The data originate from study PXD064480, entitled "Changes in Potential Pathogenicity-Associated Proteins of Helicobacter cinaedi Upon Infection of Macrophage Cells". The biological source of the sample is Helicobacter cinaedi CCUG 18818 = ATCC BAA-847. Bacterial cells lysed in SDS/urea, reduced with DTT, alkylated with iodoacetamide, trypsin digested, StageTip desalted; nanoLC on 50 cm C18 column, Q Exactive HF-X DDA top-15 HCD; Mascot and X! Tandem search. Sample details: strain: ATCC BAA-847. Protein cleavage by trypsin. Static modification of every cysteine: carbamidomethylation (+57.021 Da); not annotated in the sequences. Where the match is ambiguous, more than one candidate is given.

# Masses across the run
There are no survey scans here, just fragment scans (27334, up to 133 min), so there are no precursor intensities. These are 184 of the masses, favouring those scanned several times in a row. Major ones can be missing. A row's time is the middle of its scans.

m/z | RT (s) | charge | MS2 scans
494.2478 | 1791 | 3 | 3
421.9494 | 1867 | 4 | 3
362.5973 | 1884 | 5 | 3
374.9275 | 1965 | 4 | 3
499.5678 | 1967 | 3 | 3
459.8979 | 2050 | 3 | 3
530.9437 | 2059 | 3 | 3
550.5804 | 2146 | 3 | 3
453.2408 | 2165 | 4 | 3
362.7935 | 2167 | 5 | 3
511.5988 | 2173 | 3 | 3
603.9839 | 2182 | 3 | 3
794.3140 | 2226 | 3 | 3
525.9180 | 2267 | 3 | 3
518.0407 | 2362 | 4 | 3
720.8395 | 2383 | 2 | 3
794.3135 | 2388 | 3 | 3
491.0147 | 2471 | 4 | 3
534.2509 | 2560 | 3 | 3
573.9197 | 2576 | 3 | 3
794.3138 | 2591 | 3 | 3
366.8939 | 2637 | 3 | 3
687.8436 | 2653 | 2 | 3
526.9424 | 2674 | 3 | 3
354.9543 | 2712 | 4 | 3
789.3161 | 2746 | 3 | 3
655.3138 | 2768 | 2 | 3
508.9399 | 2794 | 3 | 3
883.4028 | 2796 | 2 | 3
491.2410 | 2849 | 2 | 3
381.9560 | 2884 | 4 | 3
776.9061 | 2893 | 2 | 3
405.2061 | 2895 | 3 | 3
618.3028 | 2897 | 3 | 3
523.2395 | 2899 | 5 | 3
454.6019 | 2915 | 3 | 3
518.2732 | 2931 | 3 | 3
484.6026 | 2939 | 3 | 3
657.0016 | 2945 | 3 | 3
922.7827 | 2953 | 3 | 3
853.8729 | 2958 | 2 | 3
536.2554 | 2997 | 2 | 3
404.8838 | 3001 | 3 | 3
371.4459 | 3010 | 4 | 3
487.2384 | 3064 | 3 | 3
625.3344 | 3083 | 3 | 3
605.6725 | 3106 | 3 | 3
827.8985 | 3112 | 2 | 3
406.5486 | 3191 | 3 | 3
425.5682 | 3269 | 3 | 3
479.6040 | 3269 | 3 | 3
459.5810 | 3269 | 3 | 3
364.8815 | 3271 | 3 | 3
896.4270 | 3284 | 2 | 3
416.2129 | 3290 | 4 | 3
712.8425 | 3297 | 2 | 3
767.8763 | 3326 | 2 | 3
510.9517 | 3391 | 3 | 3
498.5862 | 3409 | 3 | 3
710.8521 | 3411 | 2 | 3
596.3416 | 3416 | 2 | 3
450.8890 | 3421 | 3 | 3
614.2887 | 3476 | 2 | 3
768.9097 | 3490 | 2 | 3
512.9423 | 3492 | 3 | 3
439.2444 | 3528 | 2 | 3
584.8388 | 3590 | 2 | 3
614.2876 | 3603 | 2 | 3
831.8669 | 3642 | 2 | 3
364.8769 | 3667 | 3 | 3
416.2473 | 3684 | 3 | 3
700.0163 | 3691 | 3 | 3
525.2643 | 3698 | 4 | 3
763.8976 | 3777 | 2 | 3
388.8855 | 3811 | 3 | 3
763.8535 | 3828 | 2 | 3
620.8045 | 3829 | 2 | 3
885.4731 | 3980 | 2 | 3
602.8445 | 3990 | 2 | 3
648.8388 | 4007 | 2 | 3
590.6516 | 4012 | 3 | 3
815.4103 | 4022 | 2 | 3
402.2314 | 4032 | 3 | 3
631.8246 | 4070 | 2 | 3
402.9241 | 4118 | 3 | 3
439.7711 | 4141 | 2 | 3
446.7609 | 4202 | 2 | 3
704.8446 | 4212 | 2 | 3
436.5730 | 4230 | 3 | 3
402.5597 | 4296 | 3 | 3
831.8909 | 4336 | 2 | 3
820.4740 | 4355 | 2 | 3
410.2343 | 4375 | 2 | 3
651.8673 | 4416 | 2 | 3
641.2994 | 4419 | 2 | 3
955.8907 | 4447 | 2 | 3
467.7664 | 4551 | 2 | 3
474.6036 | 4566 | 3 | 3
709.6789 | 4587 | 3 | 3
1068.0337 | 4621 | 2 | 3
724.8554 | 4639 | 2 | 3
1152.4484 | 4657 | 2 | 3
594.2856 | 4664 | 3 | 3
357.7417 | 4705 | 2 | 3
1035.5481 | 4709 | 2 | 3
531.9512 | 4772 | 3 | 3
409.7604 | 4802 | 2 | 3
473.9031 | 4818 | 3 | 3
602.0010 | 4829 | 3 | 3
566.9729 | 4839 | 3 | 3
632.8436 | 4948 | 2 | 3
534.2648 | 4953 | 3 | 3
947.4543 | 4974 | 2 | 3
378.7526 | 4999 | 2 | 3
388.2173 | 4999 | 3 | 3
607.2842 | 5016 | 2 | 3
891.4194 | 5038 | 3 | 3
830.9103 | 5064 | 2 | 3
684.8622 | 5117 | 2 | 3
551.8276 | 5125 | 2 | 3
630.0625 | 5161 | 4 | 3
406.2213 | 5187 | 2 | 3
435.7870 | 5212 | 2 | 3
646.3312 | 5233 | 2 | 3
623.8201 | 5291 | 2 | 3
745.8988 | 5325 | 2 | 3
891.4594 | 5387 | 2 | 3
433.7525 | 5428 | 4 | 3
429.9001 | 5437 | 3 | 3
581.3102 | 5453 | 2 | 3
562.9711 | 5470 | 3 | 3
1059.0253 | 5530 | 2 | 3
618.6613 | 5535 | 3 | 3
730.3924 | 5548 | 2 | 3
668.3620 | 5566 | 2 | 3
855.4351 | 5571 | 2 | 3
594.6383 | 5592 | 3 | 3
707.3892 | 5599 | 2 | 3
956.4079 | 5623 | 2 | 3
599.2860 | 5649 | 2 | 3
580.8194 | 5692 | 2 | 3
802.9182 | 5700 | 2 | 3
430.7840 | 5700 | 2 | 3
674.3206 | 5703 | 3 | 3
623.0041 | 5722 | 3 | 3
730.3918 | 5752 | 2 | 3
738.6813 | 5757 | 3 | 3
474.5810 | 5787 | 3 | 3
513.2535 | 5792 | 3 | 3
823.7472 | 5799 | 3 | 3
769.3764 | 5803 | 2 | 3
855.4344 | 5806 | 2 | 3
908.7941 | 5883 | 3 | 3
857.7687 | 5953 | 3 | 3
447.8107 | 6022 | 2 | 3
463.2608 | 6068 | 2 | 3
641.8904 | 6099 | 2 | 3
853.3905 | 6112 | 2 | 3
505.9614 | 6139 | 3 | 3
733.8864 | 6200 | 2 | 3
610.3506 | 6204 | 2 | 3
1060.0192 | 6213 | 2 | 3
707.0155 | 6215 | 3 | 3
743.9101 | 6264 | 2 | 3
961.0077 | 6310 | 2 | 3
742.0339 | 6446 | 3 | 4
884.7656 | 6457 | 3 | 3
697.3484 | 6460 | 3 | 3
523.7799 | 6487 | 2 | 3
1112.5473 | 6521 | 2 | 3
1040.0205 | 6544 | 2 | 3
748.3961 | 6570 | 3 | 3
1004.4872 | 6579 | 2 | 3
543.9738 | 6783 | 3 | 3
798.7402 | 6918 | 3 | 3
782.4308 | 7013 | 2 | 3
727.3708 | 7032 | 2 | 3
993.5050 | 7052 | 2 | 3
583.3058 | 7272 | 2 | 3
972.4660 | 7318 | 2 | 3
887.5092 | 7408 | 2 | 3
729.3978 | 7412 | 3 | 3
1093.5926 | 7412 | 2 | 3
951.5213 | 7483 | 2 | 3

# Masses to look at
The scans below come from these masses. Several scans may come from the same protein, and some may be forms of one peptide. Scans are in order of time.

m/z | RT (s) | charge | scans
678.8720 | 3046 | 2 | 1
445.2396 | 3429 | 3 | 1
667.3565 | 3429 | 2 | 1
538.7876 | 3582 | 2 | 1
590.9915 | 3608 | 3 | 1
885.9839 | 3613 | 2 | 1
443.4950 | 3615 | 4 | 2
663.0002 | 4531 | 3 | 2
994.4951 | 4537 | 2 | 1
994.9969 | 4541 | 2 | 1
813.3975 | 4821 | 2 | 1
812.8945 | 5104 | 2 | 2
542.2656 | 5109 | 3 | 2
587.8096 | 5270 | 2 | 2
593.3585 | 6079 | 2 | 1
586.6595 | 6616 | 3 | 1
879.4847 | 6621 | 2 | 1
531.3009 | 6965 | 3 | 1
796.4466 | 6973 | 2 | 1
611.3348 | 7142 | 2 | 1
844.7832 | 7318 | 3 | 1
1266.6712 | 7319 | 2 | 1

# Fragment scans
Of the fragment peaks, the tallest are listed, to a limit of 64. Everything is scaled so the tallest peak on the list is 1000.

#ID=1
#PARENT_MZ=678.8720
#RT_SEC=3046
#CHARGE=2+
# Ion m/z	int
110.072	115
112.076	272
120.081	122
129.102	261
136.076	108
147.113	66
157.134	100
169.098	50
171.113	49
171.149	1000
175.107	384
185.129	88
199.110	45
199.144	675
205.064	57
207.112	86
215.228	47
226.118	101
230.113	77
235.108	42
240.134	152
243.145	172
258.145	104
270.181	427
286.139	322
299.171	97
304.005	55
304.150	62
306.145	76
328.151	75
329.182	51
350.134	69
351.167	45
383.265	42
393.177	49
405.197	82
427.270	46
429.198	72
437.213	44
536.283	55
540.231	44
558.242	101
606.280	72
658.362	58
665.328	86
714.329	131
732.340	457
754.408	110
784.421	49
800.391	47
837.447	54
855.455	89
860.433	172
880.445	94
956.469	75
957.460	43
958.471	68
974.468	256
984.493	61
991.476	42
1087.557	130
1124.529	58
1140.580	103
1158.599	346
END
Fragment matches: no assignments
First choice: none found
Several fragments fit a peptide of similar m/z: FSDESKEVFDR, 2+, precursor 679.82. Ions: 235.108 = b2, 350.134 = b3, 437.213 = y3, 536.283 = y4, 665.328 = y5, 1124.529 = y9

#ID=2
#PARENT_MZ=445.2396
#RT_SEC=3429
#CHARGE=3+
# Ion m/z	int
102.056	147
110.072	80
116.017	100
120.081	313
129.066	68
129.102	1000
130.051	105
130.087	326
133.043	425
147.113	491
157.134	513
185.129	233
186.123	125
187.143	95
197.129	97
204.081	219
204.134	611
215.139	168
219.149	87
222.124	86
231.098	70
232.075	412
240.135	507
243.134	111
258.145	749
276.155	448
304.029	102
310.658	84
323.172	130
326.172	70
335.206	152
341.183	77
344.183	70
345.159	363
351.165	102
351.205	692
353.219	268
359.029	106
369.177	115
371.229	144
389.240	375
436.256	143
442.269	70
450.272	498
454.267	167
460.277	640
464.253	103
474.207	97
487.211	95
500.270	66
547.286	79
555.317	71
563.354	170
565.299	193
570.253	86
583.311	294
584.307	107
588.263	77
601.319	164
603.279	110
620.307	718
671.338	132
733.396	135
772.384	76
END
Fragment matches: 129.102 = y1-18, 258.145 = b2, 620.307 = y5, 460.277 = y4, 240.135 = b2-18, 147.113 = y1, 276.155 = y2, 133.043 = immonium C(cam), 232.075 = int(CA), 389.240 = y3, 345.159 = int(LCA), 130.087 = y1-17, 583.311 = b5-18, 353.219 = b3-18, 204.081 = int(CA-28), 215.139 = int(IT), 454.267 = b4-18, 601.319 = b5, 102.056 = a1, 371.229 = b3, 733.396 = y6, 243.134 = int(EL), 603.279 = y5-17, 197.129 = int(IT-18), 187.143 = int(IT-28), 310.658 = y5^2+, 442.269 = y4-18, 231.098 = int(TE), 326.172 = int(ITE-18), 344.183 = int(ITE)
First choice: EKITELCAIEK (firm)
Source protein: 5-methyltetrahydropteroyltriglutamate--homocysteine S-methyltransferase (metE, A0AAI8QHW5)
Another precursor seems to contribute: ALKENDTIVFGK, 3+, precursor 445.58. Ions: 185.129 = b2, 204.134 = y2, 351.205 = y3, 450.272 = y4, 563.354 = y5, 671.338 = b6, 772.384 = b7

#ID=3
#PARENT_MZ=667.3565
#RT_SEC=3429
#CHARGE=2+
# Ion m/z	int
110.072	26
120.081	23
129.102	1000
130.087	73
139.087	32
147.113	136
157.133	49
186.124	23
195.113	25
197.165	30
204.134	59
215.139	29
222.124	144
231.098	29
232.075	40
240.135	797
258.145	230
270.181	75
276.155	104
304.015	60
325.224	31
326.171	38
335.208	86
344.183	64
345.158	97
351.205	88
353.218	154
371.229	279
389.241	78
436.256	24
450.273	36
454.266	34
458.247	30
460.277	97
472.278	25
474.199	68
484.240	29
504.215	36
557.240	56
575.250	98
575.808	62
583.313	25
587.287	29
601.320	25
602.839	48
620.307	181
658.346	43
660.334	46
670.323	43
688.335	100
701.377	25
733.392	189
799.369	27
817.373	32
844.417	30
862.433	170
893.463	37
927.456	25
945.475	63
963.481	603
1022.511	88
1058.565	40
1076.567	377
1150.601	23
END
Same neutral mass as scan 2, in a different charge state and at about the same time. The peaks in common include that scan's b3, b5, y1, y2, y3, y4, y5 and y6.
Fragment matches: 129.102 = y1-18, 240.135 = b2-18, 963.481 = y8, 1076.567 = y9, 371.229 = b3, 258.145 = b2, 733.392 = y6, 620.307 = y5, 862.433 = y7, 353.218 = b3-18, 147.113 = y1, 276.155 = y2, 345.158 = int(LCA), 460.277 = y4, 389.241 = y3, 130.087 = y1-17, 474.199 = int(ELCA), 344.183 = int(ITE), 945.475 = b8, 602.839 = y10^2+, 658.346 = precursor-18^2+, 232.075 = int(CA), 1058.565 = b9, 326.171 = int(ITE-18), 504.215 = int(TELC), 454.266 = b4-18, 458.247 = int(LCAI), 844.417 = y7-18, 231.098 = int(TE), 215.139 = int(IT), 472.278 = b4, 927.456 = b8-18, 601.320 = b5, 583.313 = b5-18
First choice: EKITELCAIEK (firm)
Source protein: 5-methyltetrahydropteroyltriglutamate--homocysteine S-methyltransferase (metE, A0AAI8QHW5)

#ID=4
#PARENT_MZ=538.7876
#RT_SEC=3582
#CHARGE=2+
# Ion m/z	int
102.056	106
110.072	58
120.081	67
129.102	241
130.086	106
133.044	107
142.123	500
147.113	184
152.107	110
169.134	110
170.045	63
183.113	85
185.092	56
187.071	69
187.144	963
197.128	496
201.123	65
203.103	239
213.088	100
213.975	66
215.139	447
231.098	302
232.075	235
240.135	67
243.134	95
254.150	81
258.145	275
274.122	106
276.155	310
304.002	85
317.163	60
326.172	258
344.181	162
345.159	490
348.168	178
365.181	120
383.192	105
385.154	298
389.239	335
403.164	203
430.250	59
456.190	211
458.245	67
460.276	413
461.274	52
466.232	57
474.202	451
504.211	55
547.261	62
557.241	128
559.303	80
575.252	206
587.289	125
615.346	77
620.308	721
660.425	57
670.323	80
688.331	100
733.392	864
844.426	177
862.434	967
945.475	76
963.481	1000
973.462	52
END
Relative to scan 2, this peptide measures about 257.14 Da lighter. Shared peaks include scan 2's y1, y2, y3, y4, y5 and y6. Moved by the same mass: that scan's b5 to 344.181 (b3 here).
Fragment matches: 963.481 = y8, 862.434 = y7, 187.144 = a2, 733.392 = y6, 620.308 = y5, 197.128 = b2-18, 345.159 = int(LCA), 474.202 = int(ELCA), 215.139 = b2, 460.276 = y4, 389.239 = y3, 276.155 = y2, 231.098 = int(TE), 385.154 = int(ELC-18), 258.145 = y2-18, 326.172 = b3-18, 129.102 = y1-18, 203.103 = int(TE-28), 232.075 = int(CA), 403.164 = int(ELC), 147.113 = y1, 844.426 = y7-18, 344.181 = b3, 133.044 = immonium C(cam), 274.122 = int(LC), 102.056 = immonium E, 130.086 = y1-17, 213.088 = int(TE-18), 688.331 = b6, 243.134 = int(EL), 670.323 = b6-18, 945.475 = y8-18, 458.245 = int(LCAI), 504.211 = int(TELC)
First choice: ITELCAIEK (firm)
Source protein: 5-methyltetrahydropteroyltriglutamate--homocysteine S-methyltransferase (metE, A0AAI8QHW5)

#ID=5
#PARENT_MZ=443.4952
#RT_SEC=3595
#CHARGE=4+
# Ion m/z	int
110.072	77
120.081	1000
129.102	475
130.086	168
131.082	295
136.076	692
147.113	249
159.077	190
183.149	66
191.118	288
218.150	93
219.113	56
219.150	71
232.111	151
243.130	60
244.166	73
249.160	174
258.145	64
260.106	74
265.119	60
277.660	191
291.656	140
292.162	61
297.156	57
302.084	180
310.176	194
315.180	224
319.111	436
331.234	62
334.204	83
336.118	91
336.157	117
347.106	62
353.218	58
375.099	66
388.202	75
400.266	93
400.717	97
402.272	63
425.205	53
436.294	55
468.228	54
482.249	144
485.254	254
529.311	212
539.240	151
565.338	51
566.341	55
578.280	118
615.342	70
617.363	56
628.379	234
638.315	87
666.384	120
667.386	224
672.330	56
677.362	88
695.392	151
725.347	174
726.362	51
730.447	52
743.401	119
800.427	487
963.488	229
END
Fragment matches: 136.076 = immonium Y, 800.427 = y7, 129.102 = y1-18, 485.254 = b4, 147.113 = y1, 628.379 = y5, 963.488 = y8, 529.311 = y4, 130.086 = y1-17, 232.111 = a2, 695.392 = b6, 482.249 = y8^2+, 291.656 = b5^2+, 743.401 = y6, 400.717 = y7^2+, 400.266 = y3, 336.118 = int(YGD), 388.202 = b3, 260.106 = b2, 244.166 = y2, 243.130 = b4^2+, 436.294 = int(KPPI), 468.228 = b4-17
First choice: CVKPPIIYGDVERPK (firm)
Source protein: 5-methyltetrahydropteroyltriglutamate--homocysteine S-methyltransferase (metE, A0AAI8QHW5)

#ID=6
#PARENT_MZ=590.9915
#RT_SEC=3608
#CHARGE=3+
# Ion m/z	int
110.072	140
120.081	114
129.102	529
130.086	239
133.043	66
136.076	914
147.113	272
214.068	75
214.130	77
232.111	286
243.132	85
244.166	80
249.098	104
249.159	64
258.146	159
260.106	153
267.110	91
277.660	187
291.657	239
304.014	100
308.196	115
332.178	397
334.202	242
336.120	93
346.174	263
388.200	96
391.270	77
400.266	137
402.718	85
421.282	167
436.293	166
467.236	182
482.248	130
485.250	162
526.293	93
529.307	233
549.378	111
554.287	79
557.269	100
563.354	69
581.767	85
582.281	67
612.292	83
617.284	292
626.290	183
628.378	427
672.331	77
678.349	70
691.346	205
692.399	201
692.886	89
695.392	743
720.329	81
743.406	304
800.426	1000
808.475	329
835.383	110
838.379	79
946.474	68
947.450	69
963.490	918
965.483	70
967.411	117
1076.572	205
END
Same neutral mass as scan 5, at another charge and at about the same time. The peaks in common include scan 5's y2, y3, y4, y5, y6, y7, y8 and y8^2+.
Fragment matches: 800.426 = y7, 963.490 = y8, 136.076 = immonium Y, 695.392 = b6, 129.102 = y1-18, 628.378 = y5, 808.475 = b7, 743.406 = y6, 232.111 = a2, 147.113 = y1, 130.086 = y1-17, 291.657 = b5^2+, 529.307 = y4, 1076.572 = y9, 421.282 = int(PPII), 436.293 = int(KPPI), 485.250 = b4, 260.106 = b2, 400.266 = y3, 482.248 = y8^2+, 308.196 = int(PPI), 388.200 = b3, 336.120 = int(YGD), 243.132 = b4^2+, 244.166 = y2, 133.043 = a1
First choice: CVKPPIIYGDVERPK (firm)
Source protein: 5-methyltetrahydropteroyltriglutamate--homocysteine S-methyltransferase (metE, A0AAI8QHW5)

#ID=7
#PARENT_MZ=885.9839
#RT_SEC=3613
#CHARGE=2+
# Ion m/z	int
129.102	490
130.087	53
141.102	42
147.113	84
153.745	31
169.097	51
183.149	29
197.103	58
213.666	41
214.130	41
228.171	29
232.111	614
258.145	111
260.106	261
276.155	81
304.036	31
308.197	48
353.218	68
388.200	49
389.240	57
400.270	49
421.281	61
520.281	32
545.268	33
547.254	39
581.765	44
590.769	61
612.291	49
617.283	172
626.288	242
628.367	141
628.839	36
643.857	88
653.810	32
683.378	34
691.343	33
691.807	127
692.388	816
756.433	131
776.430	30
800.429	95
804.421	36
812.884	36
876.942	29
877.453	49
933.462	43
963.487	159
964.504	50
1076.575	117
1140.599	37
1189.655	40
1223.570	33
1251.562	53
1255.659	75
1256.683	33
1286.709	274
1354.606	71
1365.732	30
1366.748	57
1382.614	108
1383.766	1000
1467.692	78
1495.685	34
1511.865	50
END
The same neutral mass as scan 6, at another charge and at about the same time. The peaks in common include scan 6's b2, b3, y1, y3, y5, y7, y8 and y9.
Fragment matches: 1383.766 = y12, 692.388 = y12^2+, 232.111 = a2, 129.102 = y1-18, 1286.709 = y11, 260.106 = b2, 963.487 = y8, 628.367 = y5, 756.433 = y13^2+, 1076.575 = y9, 800.429 = y7, 643.857 = y11^2+, 147.113 = y1, 421.281 = int(PPII), 1366.748 = y12-17, 130.087 = y1-17, 1511.865 = y13, 400.270 = y3, 388.200 = b3, 308.197 = int(PPI), 1189.655 = y10, 804.421 = b14-17^2+, 683.378 = y12-18^2+, 1365.732 = y12-18, 228.171 = int(VK)
First choice: CVKPPIIYGDVERPK (firm)
Source protein: 5-methyltetrahydropteroyltriglutamate--homocysteine S-methyltransferase (metE, A0AAI8QHW5)
Another precursor seems to contribute: GRPGWHIECSAMIEK, 2+, precursor 885.93. Ions: 214.130 = b2, 276.155 = y2, 389.240 = y3, 520.281 = y4, 691.343 = b6, 1251.562 = b11, 1382.614 = b12, 1495.685 = b13

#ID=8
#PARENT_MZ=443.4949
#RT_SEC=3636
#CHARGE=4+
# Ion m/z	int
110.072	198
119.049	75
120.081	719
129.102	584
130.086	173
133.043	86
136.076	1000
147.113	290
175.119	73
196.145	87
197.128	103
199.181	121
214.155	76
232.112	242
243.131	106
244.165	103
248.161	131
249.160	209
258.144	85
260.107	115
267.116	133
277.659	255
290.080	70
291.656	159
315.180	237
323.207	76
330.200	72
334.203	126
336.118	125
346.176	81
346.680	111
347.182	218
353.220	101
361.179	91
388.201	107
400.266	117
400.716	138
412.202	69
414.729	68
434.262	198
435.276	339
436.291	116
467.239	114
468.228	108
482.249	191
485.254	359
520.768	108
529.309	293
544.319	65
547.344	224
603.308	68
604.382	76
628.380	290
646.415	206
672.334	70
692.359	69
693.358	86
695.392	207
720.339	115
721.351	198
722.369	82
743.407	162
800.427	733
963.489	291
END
The same precursor as scan 5. Shared peaks include that scan's y3, y4, y5, y6, y7, y7^2+, y8 and y8^2+.
Fragment matches: 136.076 = immonium Y, 800.427 = y7, 129.102 = y1-18, 485.254 = b4, 529.309 = y4, 963.489 = y8, 147.113 = y1, 628.380 = y5, 232.112 = a2, 695.392 = b6, 482.249 = y8^2+, 130.086 = y1-17, 743.407 = y6, 291.656 = b5^2+, 400.716 = y7^2+, 336.118 = int(YGD), 400.266 = y3, 436.291 = int(KPPI), 260.107 = b2, 467.239 = b4-18, 468.228 = b4-17, 388.201 = b3, 243.131 = b4^2+, 244.165 = y2, 133.043 = a1, 323.207 = int(KPP)
First choice: CVKPPIIYGDVERPK (firm)
Source protein: 5-methyltetrahydropteroyltriglutamate--homocysteine S-methyltransferase (metE, A0AAI8QHW5)

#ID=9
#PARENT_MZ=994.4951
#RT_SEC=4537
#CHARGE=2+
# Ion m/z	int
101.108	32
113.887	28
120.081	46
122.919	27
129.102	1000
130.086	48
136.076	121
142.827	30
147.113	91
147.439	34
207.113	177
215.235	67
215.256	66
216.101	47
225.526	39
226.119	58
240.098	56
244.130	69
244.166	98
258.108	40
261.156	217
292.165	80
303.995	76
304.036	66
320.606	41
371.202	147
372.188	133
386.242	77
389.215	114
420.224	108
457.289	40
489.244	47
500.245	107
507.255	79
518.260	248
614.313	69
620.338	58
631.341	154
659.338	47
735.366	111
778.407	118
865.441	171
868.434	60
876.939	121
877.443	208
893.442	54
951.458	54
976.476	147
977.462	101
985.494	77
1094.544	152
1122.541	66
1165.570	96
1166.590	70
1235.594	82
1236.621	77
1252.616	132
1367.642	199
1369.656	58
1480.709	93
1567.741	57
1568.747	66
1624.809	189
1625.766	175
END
Fragment matches: 129.102 = y1-18, 518.260 = y4, 261.156 = y2, 877.443 = y16^2+ M+1, 1367.642 = y12, 207.113 = a2, 865.441 = y7, 631.341 = y5, 1094.544 = y9, 371.202 = y3-18, 976.476 = b10-18, 372.188 = y3-17, 1252.616 = y11, 876.939 = y16^2+, 136.076 = immonium Y, 778.407 = y6, 389.215 = y3, 735.366 = b7, 420.224 = b4, 500.245 = y4-18, 977.462 = b10-17, 1165.570 = y10, 1480.709 = y13, 147.113 = y1, 1235.594 = y11-17, 292.165 = int(YK), 507.255 = b5, 386.242 = int(KGSL), 244.130 = y2-17, 614.313 = y5-17, 1568.747 = y14 M+1, 1122.541 = b11, 868.434 = y16-17^2+, 620.338 = b6, 1567.741 = y14, 240.098 = int(EQ-18), 893.442 = b9, 130.086 = y1-17, 489.244 = b5-18, 120.081 = immonium F, 258.108 = int(EQ), 101.108 = immonium K
First choice: AYKGSLDSATQSFLEQNK picked at isotope +1 (firm)
Source protein: 5-methyltetrahydropteroyltriglutamate--homocysteine S-methyltransferase (metE, A0AAI8QHW5)

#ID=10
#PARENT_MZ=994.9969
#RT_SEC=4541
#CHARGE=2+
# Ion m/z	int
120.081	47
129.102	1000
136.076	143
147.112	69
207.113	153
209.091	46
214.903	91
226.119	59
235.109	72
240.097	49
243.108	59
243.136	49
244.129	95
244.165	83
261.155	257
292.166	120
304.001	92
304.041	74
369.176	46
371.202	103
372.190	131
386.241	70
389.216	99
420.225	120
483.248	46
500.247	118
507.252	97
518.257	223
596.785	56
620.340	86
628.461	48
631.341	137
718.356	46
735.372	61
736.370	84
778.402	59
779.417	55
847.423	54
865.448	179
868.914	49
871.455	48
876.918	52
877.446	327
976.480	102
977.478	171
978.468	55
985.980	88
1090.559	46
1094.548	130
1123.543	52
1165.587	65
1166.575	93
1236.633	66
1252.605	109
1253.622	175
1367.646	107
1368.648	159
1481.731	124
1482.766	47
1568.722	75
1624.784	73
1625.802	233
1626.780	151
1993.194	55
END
Fragment matches: 129.102 = y1-18, 261.155 = y2, 518.257 = y4, 865.448 = y7, 977.478 = b10-18 M+1, 1368.648 = y12 M+1, 207.113 = a2, 136.076 = immonium Y, 631.341 = y5, 372.190 = y3-17, 1094.548 = y9, 420.225 = b4, 500.247 = y4-18, 1252.605 = y11, 1367.646 = y12, 371.202 = y3-18, 976.480 = b10-18, 389.216 = y3, 507.252 = b5, 244.129 = y2-17, 620.340 = b6, 736.370 = b7 M+1, 1624.784 = y15, 235.109 = b2, 386.241 = int(KGSL), 147.112 = y1, 1165.587 = y10, 735.372 = b7, 778.402 = y6, 596.785 = b12-17^2+, 847.423 = y7-18, 120.081 = immonium F
First choice: AYKGSLDSATQSFLEQNK picked at isotope +2 (firm)
Source protein: 5-methyltetrahydropteroyltriglutamate--homocysteine S-methyltransferase (metE, A0AAI8QHW5)

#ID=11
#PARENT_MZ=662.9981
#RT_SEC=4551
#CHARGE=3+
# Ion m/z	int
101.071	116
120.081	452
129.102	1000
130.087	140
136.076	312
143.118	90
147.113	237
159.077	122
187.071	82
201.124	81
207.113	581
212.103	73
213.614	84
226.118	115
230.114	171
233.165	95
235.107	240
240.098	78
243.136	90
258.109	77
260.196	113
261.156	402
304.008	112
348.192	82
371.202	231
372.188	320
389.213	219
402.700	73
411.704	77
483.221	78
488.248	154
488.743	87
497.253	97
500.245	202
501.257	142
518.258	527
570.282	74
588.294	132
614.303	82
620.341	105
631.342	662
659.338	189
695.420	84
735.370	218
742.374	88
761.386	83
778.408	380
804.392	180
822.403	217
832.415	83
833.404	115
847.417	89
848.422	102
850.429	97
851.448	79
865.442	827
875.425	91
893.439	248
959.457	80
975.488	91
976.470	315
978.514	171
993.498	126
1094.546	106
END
Fragment matches: 129.102 = y1-18, 865.442 = y7, 631.342 = y5, 207.113 = a2, 518.258 = y4, 120.081 = immonium F, 261.156 = y2, 778.408 = y6, 372.188 = y3-17, 976.470 = b10-18, 136.076 = immonium Y, 893.439 = b9, 235.107 = b2, 147.113 = y1, 371.202 = y3-18, 389.213 = y3, 735.370 = b7, 822.403 = b8, 500.245 = y4-18, 804.392 = b8-18, 230.114 = int(TQ), 488.248 = y8-18^2+, 130.087 = y1-17, 993.498 = y8, 159.077 = int(SA), 101.071 = immonium Q, 1094.546 = y9, 620.341 = b6, 848.422 = y7-17, 497.253 = y8^2+, 975.488 = y8-18, 875.425 = b9-18, 243.136 = int(LE), 488.743 = b10-18^2+, 761.386 = y6-17, 348.192 = int(SFL), 201.124 = int(SL), 240.098 = int(EQ-18), 411.704 = b8^2+, 258.109 = int(EQ), 212.103 = int(TQ-18), 402.700 = b8-18^2+
First choice: AYKGSLDSATQSFLEQNK (firm)
Source protein: 5-methyltetrahydropteroyltriglutamate--homocysteine S-methyltransferase (metE, A0AAI8QHW5)

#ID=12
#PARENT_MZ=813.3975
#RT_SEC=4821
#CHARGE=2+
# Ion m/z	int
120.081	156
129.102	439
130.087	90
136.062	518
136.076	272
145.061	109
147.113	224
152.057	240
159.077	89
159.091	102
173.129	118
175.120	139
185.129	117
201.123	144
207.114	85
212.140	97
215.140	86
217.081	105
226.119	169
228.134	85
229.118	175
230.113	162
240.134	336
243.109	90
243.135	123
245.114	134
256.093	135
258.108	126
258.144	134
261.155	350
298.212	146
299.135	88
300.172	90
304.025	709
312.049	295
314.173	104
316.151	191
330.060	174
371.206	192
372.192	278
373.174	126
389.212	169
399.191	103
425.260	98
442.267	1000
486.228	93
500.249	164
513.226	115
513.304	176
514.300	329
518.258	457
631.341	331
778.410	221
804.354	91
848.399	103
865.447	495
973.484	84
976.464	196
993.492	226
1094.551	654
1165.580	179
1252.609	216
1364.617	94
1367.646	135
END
Fragment matches: 1094.551 = y9, 865.447 = y7, 518.258 = y4, 129.102 = y1-18, 261.155 = y2, 240.134 = b3-18, 631.341 = y5, 372.192 = y3-17, 993.492 = y8, 147.113 = y1, 778.410 = y6, 1252.609 = y11, 976.464 = y8-17, 371.206 = y3-18, 316.151 = int(SLD), 1165.580 = y10, 229.118 = int(LD), 389.212 = y3, 500.249 = y4-18, 230.113 = int(TQ), 120.081 = immonium F, 201.123 = int(SL), 1367.646 = y12, 258.144 = b3, 373.174 = b4, 258.108 = int(EQ), 243.135 = int(LE), 173.129 = int(SL-28), 513.226 = b6-18, 145.061 = b2, 1364.617 = b13, 243.109 = int(QN), 130.087 = y1-17, 159.077 = int(SA), 215.140 = int(LE-28)
First choice: GSLDSATQSFLEQNK picked at isotope +1 (firm)
Source protein: 5-methyltetrahydropteroyltriglutamate--homocysteine S-methyltransferase (metE, A0AAI8QHW5)

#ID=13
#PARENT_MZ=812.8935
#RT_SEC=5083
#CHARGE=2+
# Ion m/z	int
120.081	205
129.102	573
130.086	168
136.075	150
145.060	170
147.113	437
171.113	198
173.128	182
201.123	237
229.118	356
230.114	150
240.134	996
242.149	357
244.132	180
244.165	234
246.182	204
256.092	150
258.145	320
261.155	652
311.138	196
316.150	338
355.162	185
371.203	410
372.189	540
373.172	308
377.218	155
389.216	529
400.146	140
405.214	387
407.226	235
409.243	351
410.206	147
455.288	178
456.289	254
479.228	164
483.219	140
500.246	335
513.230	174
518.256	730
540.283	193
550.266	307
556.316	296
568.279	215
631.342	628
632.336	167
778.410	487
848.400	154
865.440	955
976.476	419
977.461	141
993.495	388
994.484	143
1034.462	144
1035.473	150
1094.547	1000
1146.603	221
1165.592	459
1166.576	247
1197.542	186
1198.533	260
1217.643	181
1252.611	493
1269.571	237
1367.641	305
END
Against scan 11, the neutral mass is about 362.20 Da lighter. The peaks in common include that scan's y2, y3, y4, y5, y6, y7, y8 and y9. Shifted by that mass: scan 11's b6 to 258.145 (b3 here), b7 to 373.172 (b4 here).
Fragment matches: 1094.547 = y9, 240.134 = b3-18, 865.440 = y7, 518.256 = y4, 261.155 = y2, 631.342 = y5, 129.102 = y1-18, 372.189 = y3-17, 389.216 = y3, 1252.611 = y11, 778.410 = y6, 1165.592 = y10, 147.113 = y1, 976.476 = y8-17, 371.203 = y3-18, 993.495 = y8, 229.118 = int(LD), 316.150 = int(SLD), 500.246 = y4-18, 258.145 = b3, 373.172 = b4, 1367.641 = y12, 201.123 = int(SL), 120.081 = immonium F, 355.162 = b4-18, 173.128 = int(SL-28), 244.132 = y2-17, 513.230 = b6-18, 145.060 = b2, 130.086 = y1-17, 230.114 = int(TQ)
First choice: GSLDSATQSFLEQNK (firm)
Source protein: 5-methyltetrahydropteroyltriglutamate--homocysteine S-methyltransferase (metE, A0AAI8QHW5)

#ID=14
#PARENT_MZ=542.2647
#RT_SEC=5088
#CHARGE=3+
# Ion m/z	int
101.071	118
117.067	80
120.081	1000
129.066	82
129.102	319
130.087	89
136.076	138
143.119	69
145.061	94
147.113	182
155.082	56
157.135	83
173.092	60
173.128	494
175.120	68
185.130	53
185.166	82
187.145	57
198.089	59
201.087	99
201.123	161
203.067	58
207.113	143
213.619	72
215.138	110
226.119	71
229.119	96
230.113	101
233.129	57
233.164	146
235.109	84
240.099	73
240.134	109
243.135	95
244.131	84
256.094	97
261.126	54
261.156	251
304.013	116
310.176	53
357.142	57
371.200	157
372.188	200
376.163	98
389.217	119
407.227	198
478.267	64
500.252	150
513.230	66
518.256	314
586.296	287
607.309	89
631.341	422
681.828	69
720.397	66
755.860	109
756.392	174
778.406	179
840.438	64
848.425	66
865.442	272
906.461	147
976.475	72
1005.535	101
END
Same neutral mass as scan 13, in a different charge state and at about the same time. The peaks in common include scan 13's b2, y1, y2, y3, y4, y5, y6 and y7.
Fragment matches: 120.081 = immonium F, 173.128 = int(SL-28), 631.341 = y5, 129.102 = y1-18, 518.256 = y4, 865.442 = y7, 261.156 = y2, 372.188 = y3-17, 147.113 = y1, 778.406 = y6, 201.123 = int(SL), 500.252 = y4-18, 207.113 = int(SF-28), 389.217 = y3, 101.071 = immonium Q, 215.138 = int(LE-28), 240.134 = b3-18, 230.113 = int(TQ), 229.119 = int(LD), 243.135 = int(LE), 145.061 = b2, 130.087 = y1-17, 244.131 = y2-17, 235.109 = int(SF), 117.067 = a2, 976.475 = y8-17, 848.425 = y7-17, 513.230 = b6-18, 173.092 = int(AT), 203.067 = int(DS), 155.082 = int(AT-18)
First choice: GSLDSATQSFLEQNK (firm)
Source protein: 5-methyltetrahydropteroyltriglutamate--homocysteine S-methyltransferase (metE, A0AAI8QHW5)

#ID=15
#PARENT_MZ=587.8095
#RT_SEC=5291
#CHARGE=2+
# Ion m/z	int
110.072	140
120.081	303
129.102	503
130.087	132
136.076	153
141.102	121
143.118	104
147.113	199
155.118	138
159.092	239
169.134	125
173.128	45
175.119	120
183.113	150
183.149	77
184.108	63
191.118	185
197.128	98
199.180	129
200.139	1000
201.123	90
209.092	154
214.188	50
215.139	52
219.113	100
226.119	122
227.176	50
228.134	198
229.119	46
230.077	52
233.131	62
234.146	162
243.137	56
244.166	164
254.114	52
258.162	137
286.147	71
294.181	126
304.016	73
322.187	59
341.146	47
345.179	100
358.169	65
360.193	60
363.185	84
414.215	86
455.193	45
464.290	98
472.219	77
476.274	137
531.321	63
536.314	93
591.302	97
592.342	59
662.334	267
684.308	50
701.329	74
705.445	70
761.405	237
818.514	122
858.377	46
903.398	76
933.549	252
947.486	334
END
Fragment matches: 200.139 = a2, 129.102 = y1-18, 947.486 = y8, 662.334 = y6, 159.092 = immonium W, 761.405 = y7, 147.113 = y1, 228.134 = b2, 234.146 = y2, 476.274 = y4, 130.087 = y1-17, 345.179 = y3-18, 591.302 = y5, 414.215 = b3, 363.185 = y3, 472.219 = int(WVAD)
First choice: NIWVADIESK (firm)
Source protein: 5-methyltetrahydropteroyltriglutamate--homocysteine S-methyltransferase (metE, A0AAI8QHW5)
Another precursor seems to contribute: NKDLLQGLFK, 2+, precursor 588.34. Ions: 294.181 = y2, 464.290 = y4, 592.342 = y5, 818.514 = y7, 933.549 = y8

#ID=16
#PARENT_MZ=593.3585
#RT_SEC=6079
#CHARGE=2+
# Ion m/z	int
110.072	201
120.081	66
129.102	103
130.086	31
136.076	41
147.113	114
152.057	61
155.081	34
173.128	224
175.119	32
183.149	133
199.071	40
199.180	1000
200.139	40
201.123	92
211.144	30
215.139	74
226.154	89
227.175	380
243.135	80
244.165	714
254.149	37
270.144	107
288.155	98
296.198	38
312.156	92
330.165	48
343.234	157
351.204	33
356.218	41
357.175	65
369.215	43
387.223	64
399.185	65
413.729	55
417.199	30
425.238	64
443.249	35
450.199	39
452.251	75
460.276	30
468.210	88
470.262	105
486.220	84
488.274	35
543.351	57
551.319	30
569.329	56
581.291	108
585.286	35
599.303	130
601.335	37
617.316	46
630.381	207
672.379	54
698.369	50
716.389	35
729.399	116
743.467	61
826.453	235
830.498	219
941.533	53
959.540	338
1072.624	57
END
Fragment matches: 199.180 = a2, 244.165 = y2, 227.175 = b2, 959.540 = y9, 830.498 = y8, 630.381 = y6, 343.234 = y3, 147.113 = y1, 270.144 = int(SIS-18), 129.102 = y1-18, 288.155 = int(SIS), 312.156 = int(LES-18), 226.154 = y2-18, 243.135 = int(LE), 215.139 = int(LE-28), 387.223 = int(SSIV), 425.238 = b4-18, 743.467 = y7, 543.351 = y5, 1072.624 = y10, 941.533 = y9-18, 330.165 = int(LES), 356.218 = b3, 443.249 = b4, 130.086 = y1-17, 417.199 = int(ESIS)
First choice: LLESISSIVPK (firm)
Source protein: 5-methyltetrahydropteroyltriglutamate--homocysteine S-methyltransferase (metE, A0AAI8QHW5)
Another precursor seems to contribute: SIPIGTIVHNIEMHPGAGGQLAR, 4+, precursor 592.82. Ions: 175.119 = y1, 201.123 = b2, 569.329 = b6, 672.379 = y7, 729.399 = y8, 826.453 = y9

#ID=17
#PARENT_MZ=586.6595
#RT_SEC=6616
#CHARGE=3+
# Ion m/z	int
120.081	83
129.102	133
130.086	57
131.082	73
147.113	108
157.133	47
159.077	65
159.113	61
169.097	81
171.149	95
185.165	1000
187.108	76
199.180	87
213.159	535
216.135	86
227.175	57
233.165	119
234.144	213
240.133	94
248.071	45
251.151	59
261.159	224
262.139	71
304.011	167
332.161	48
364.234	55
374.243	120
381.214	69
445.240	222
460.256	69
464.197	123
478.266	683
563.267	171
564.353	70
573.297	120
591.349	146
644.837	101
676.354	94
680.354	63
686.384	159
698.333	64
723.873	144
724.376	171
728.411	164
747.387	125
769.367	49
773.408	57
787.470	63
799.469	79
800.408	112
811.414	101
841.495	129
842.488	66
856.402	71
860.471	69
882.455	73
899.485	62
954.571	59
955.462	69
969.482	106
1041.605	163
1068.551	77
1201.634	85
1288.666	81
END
Fragment matches: 185.165 = a2, 478.266 = y4, 213.159 = b2, 445.240 = int(LPFS), 234.144 = y2, 724.376 = y13^2+ M+1, 728.411 = y6, 1041.605 = y9, 591.349 = y5, 723.873 = y13^2+, 129.102 = y1-18, 841.495 = y7, 147.113 = y1, 644.837 = y11^2+, 199.180 = int(LL-28), 216.135 = y2-18, 1201.634 = y10, 120.081 = immonium F, 1288.666 = y11, 169.097 = int(VS-18), 187.108 = int(VS), 131.082 = int(SA-28), 381.214 = y3, 460.256 = y4-18, 159.077 = int(SA), 680.354 = y12^2+, 159.113 = int(VS-28), 954.571 = y8, 251.151 = int(LH), 130.086 = y1-17, 773.408 = y14^2+, 227.175 = int(LL), 364.234 = int(LLH), 332.161 = int(PFS), 248.071 = int(SC)
First choice: IVVSASCSLLHLPFSK (firm)
Source protein: 5-methyltetrahydropteroyltriglutamate--homocysteine S-methyltransferase (metE, A0AAI8QHW5)

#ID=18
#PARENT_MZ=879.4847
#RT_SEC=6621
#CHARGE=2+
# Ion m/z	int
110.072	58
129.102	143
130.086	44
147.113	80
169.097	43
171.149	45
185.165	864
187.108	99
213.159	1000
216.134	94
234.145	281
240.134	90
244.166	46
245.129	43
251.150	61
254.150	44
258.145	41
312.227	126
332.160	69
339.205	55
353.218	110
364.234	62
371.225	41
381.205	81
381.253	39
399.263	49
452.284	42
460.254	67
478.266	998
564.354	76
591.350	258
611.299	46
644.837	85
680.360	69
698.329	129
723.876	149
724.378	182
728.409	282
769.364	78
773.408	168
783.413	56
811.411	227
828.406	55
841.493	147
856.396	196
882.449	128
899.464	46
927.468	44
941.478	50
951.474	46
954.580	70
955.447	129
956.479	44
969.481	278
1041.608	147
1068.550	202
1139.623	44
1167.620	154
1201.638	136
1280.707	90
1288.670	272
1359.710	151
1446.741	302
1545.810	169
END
Same neutral mass as scan 17, in a different charge state and at about the same time. The peaks in common include that scan's y8, y9, y10, y11, y11^2+, y12^2+, y13^2+ and y14^2+.
Fragment matches: 213.159 = b2, 478.266 = y4, 185.165 = a2, 1446.741 = y13, 728.409 = y6, 234.145 = y2, 1288.670 = y11, 591.350 = y5, 724.378 = y13^2+ M+1, 1545.810 = y14, 773.408 = y14^2+, 1167.620 = b11, 1359.710 = y12, 723.876 = y13^2+, 1041.608 = y9, 841.493 = y7, 129.102 = y1-18, 1201.638 = y10, 312.227 = b3, 187.108 = int(VS), 216.134 = y2-18, 240.134 = int(VSA-18), 1280.707 = b12, 644.837 = y11^2+, 147.113 = y1, 954.580 = y8, 680.360 = y12^2+, 332.160 = int(PFS), 460.254 = y4-18, 364.234 = int(LLH), 251.150 = int(LH), 110.072 = immonium H, 399.263 = b4, 899.464 = b9-18, 130.086 = y1-17, 1139.623 = a11, 245.129 = int(PF), 169.097 = int(VS-18), 452.284 = b5-18, 258.145 = int(VSA), 381.253 = b4-18
First choice: IVVSASCSLLHLPFSK (firm)
Source protein: 5-methyltetrahydropteroyltriglutamate--homocysteine S-methyltransferase (metE, A0AAI8QHW5)

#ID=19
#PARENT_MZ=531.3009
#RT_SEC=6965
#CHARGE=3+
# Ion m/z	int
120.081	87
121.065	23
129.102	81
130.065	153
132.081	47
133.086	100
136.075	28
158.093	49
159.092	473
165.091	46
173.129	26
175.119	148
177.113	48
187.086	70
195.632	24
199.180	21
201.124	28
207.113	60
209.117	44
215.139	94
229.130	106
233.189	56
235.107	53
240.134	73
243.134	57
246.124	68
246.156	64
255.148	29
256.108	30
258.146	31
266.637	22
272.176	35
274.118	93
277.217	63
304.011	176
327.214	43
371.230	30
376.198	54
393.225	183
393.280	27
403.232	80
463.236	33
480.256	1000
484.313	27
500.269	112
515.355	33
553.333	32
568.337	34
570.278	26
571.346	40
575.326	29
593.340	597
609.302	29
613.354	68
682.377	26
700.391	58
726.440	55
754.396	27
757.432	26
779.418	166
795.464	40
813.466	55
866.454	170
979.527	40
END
Fragment matches: 480.256 = y4, 593.340 = y5, 159.092 = immonium W, 393.225 = y3, 866.454 = y7, 779.418 = y6, 175.119 = y1, 500.269 = b4, 229.130 = y2-17, 215.139 = a2, 274.118 = int(SW), 120.081 = immonium F, 240.134 = int(EK-18), 613.354 = b5, 246.124 = int(SW-28), 246.156 = y2, 207.113 = int(SF-28), 243.134 = b2, 813.466 = b7, 726.440 = b6, 376.198 = y3-17, 235.107 = int(SF), 158.093 = y1-17, 177.113 = b3-18^2+, 979.527 = y8, 795.464 = b7-18, 258.146 = int(EK), 371.230 = b3, 256.108 = int(SW-18), 575.326 = y5-18, 201.124 = int(LS), 484.313 = int(KEIL), 173.129 = int(LS-28)
First choice: IEKEILSWLSFAR (firm)
Source protein: 5-methyltetrahydropteroyltriglutamate--homocysteine S-methyltransferase (metE, A0AAI8QHW5)

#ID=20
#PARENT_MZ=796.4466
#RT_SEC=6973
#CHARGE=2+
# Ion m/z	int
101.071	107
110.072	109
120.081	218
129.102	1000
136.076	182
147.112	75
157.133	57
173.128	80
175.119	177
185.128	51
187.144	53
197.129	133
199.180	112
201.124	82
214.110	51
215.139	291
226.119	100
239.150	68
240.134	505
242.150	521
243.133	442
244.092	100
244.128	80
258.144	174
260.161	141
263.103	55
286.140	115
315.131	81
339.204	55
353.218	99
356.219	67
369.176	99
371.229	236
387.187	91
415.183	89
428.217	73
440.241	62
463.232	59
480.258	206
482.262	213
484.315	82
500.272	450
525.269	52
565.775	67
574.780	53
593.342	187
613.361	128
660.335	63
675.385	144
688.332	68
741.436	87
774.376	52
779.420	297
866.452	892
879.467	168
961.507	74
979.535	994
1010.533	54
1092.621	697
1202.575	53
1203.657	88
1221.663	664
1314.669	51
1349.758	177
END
The same neutral mass as scan 19, at another charge and at about the same time. Recurring here: scan 19's b4, b5, y1, y4, y5, y6, y7 and y8.
Fragment matches: 979.535 = y8, 866.452 = y7, 1092.621 = y9, 1221.663 = y10, 240.134 = int(EK-18), 500.272 = b4, 243.133 = b2, 779.420 = y6, 215.139 = a2, 371.229 = b3, 120.081 = immonium F, 482.262 = b4-18, 480.258 = y4, 593.342 = y5, 175.119 = y1, 1349.758 = y11, 258.144 = int(EK), 675.385 = y11^2+, 613.361 = b5, 353.218 = b3-18, 369.176 = int(EKE-18), 387.187 = int(EKE), 1203.657 = y10-18, 201.124 = int(LS), 484.315 = int(KEIL), 173.128 = int(LS-28), 356.219 = int(EIL), 463.232 = y4-17
First choice: IEKEILSWLSFAR (firm)
Source protein: 5-methyltetrahydropteroyltriglutamate--homocysteine S-methyltransferase (metE, A0AAI8QHW5)

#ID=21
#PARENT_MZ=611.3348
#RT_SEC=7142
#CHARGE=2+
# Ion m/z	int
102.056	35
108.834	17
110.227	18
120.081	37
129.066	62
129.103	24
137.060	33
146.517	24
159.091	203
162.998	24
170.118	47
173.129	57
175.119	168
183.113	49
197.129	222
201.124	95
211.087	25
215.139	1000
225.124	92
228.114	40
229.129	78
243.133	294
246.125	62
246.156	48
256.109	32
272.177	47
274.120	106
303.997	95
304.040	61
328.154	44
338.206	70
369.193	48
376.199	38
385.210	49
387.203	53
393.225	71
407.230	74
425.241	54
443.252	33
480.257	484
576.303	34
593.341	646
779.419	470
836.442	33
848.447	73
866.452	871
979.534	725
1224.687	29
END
Compared with scan 20, the neutral mass is about 370.22 Da lighter. Recurring here: scan 20's y1, y4, y5, y6, y7 and y8. Moved by the same mass: scan 20's b5 to 243.133 (b2 here).
Fragment matches: 215.139 = a2, 866.452 = y7, 979.534 = y8, 593.341 = y5, 480.257 = y4, 779.419 = y6, 243.133 = b2, 159.091 = immonium W, 175.119 = y1, 274.120 = int(SW), 201.124 = int(LS), 225.124 = b2-18, 229.129 = y2-17, 848.447 = y7-18, 393.225 = y3, 338.206 = b3-18, 246.125 = int(SW-28), 173.129 = int(LS-28), 425.241 = b4-18, 387.203 = int(LSW), 183.113 = int(LS-18), 369.193 = int(LSW-18), 246.156 = y2, 376.199 = y3-17, 120.081 = immonium F, 102.056 = a1, 443.252 = b4, 256.109 = int(SW-18)
First choice: EILSWLSFAR (firm)
Source protein: 5-methyltetrahydropteroyltriglutamate--homocysteine S-methyltransferase (metE, A0AAI8QHW5)

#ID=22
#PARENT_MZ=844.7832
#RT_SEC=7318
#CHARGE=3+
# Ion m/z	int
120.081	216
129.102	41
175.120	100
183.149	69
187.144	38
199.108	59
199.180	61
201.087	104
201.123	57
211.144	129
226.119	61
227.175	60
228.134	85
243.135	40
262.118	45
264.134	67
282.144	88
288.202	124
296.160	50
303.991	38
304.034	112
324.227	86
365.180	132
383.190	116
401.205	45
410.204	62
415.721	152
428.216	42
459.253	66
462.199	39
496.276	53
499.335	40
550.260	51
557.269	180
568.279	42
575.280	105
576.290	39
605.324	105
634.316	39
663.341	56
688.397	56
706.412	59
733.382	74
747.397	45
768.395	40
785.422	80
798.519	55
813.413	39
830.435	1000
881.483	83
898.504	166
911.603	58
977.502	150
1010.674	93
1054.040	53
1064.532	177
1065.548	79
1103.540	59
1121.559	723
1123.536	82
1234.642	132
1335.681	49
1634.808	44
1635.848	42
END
Fragment matches: 830.435 = y7, 1121.559 = y10, 120.081 = immonium F, 557.269 = b5-18, 1064.532 = y9, 898.504 = b8, 415.721 = y7^2+, 977.502 = y8, 1234.642 = y11, 211.144 = int(PL), 288.202 = y2, 605.324 = y5, 575.280 = b5, 201.087 = b2, 175.120 = y1, 324.227 = int(PLL), 228.134 = int(LN), 881.483 = b8-17, 785.422 = b7, 733.382 = y6, 183.149 = int(PL-28), 410.204 = b4-18, 199.180 = int(LL-28), 226.119 = int(PQ), 227.175 = int(LL), 199.108 = int(PT), 1103.540 = y10-18, 296.160 = b3-18, 1335.681 = y12, 401.205 = int(PTTT), 262.118 = int(NF), 428.216 = b4, 243.135 = int(EI), 768.395 = b7-17, 813.413 = y7-17
First choice: EALNFPLLPTTTIGSFPQTSEIR (firm)
Source protein: 5-methyltetrahydropteroyltriglutamate--homocysteine S-methyltransferase (metE, A0AAI8QHW5)

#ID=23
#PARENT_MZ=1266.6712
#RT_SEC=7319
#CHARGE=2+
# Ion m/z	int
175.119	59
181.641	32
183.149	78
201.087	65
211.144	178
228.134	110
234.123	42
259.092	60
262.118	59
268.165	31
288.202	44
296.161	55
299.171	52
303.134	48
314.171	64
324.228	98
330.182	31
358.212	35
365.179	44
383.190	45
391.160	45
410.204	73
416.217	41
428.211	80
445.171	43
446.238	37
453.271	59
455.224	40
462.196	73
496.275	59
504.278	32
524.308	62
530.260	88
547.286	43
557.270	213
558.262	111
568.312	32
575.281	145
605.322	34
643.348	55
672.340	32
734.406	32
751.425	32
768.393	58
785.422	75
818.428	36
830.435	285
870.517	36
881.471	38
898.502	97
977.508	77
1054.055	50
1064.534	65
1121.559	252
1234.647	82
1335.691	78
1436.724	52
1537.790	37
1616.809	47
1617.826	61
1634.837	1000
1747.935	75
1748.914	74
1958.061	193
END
The same neutral mass as scan 22, in a different charge state and at about the same time. Shared peaks include that scan's y2, y5, y7, y8, y9, y10, y11 and y12.
Fragment matches: 1634.837 = y15, 830.435 = y7, 1121.559 = y10, 557.270 = b5-18, 1958.061 = y18, 211.144 = int(PL), 575.281 = b5, 558.262 = b5-17, 228.134 = int(LN), 324.228 = int(PLL), 898.502 = b8, 1234.647 = y11, 428.211 = b4, 183.149 = int(PL-28), 1335.691 = y12, 977.508 = y8, 1747.935 = y16, 785.422 = b7, 410.204 = b4-18, 201.087 = b2, 1064.534 = y9, 314.171 = b3, 1617.826 = y15-17, 262.118 = int(NF), 175.119 = y1, 768.393 = b7-17, 296.161 = b3-18, 299.171 = int(ALN), 1436.724 = y13, 1616.809 = y15-18, 288.202 = y2, 547.286 = a5, 234.123 = int(NF-28), 881.471 = b8-17, 446.238 = int(ALNF), 1537.790 = y14, 358.212 = int(FPL), 605.322 = y5, 672.340 = b6, 504.278 = y4
First choice: EALNFPLLPTTTIGSFPQTSEIR (firm)
Source protein: 5-methyltetrahydropteroyltriglutamate--homocysteine S-methyltransferase (metE, A0AAI8QHW5)

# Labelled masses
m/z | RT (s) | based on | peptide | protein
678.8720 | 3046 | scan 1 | unknown | -
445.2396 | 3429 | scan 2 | EKITELCAIEK | metE
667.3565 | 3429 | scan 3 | EKITELCAIEK | metE
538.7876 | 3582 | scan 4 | ITELCAIEK | metE
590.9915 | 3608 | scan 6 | CVKPPIIYGDVERPK | metE
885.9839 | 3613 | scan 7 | CVKPPIIYGDVERPK | metE
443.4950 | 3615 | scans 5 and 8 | CVKPPIIYGDVERPK | metE
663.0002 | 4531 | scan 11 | AYKGSLDSATQSFLEQNK | metE
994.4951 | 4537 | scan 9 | AYKGSLDSATQSFLEQNK picked at isotope +1 | metE
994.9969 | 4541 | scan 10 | AYKGSLDSATQSFLEQNK picked at isotope +2 | metE
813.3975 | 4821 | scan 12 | GSLDSATQSFLEQNK picked at isotope +1 | metE
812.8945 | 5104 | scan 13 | GSLDSATQSFLEQNK | metE
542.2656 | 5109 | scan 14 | GSLDSATQSFLEQNK | metE
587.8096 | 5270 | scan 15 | NIWVADIESK | metE
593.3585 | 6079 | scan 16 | LLESISSIVPK | metE
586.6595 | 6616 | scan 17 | IVVSASCSLLHLPFSK | metE
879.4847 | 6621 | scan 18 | IVVSASCSLLHLPFSK | metE
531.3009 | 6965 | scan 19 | IEKEILSWLSFAR | metE
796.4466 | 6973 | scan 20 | IEKEILSWLSFAR | metE
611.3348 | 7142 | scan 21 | EILSWLSFAR | metE
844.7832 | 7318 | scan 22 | EALNFPLLPTTTIGSFPQTSEIR | metE
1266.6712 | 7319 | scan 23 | EALNFPLLPTTTIGSFPQTSEIR | metE

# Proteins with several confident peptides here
- Scans 2, 3, 4, 5, 6, 7, 8, 9, 10, 11, 12, 13, 14, 15, 16, 17, 18, 19, 20, 21, 22 and 23: 11 peptides of 5-methyltetrahydropteroyltriglutamate--homocysteine S-methyltransferase (metE, A0AAI8QHW5). These scans cover residues 289-298, 301-311, 314-329, 335-376, 418-440 and 515-529 of its 751 residues.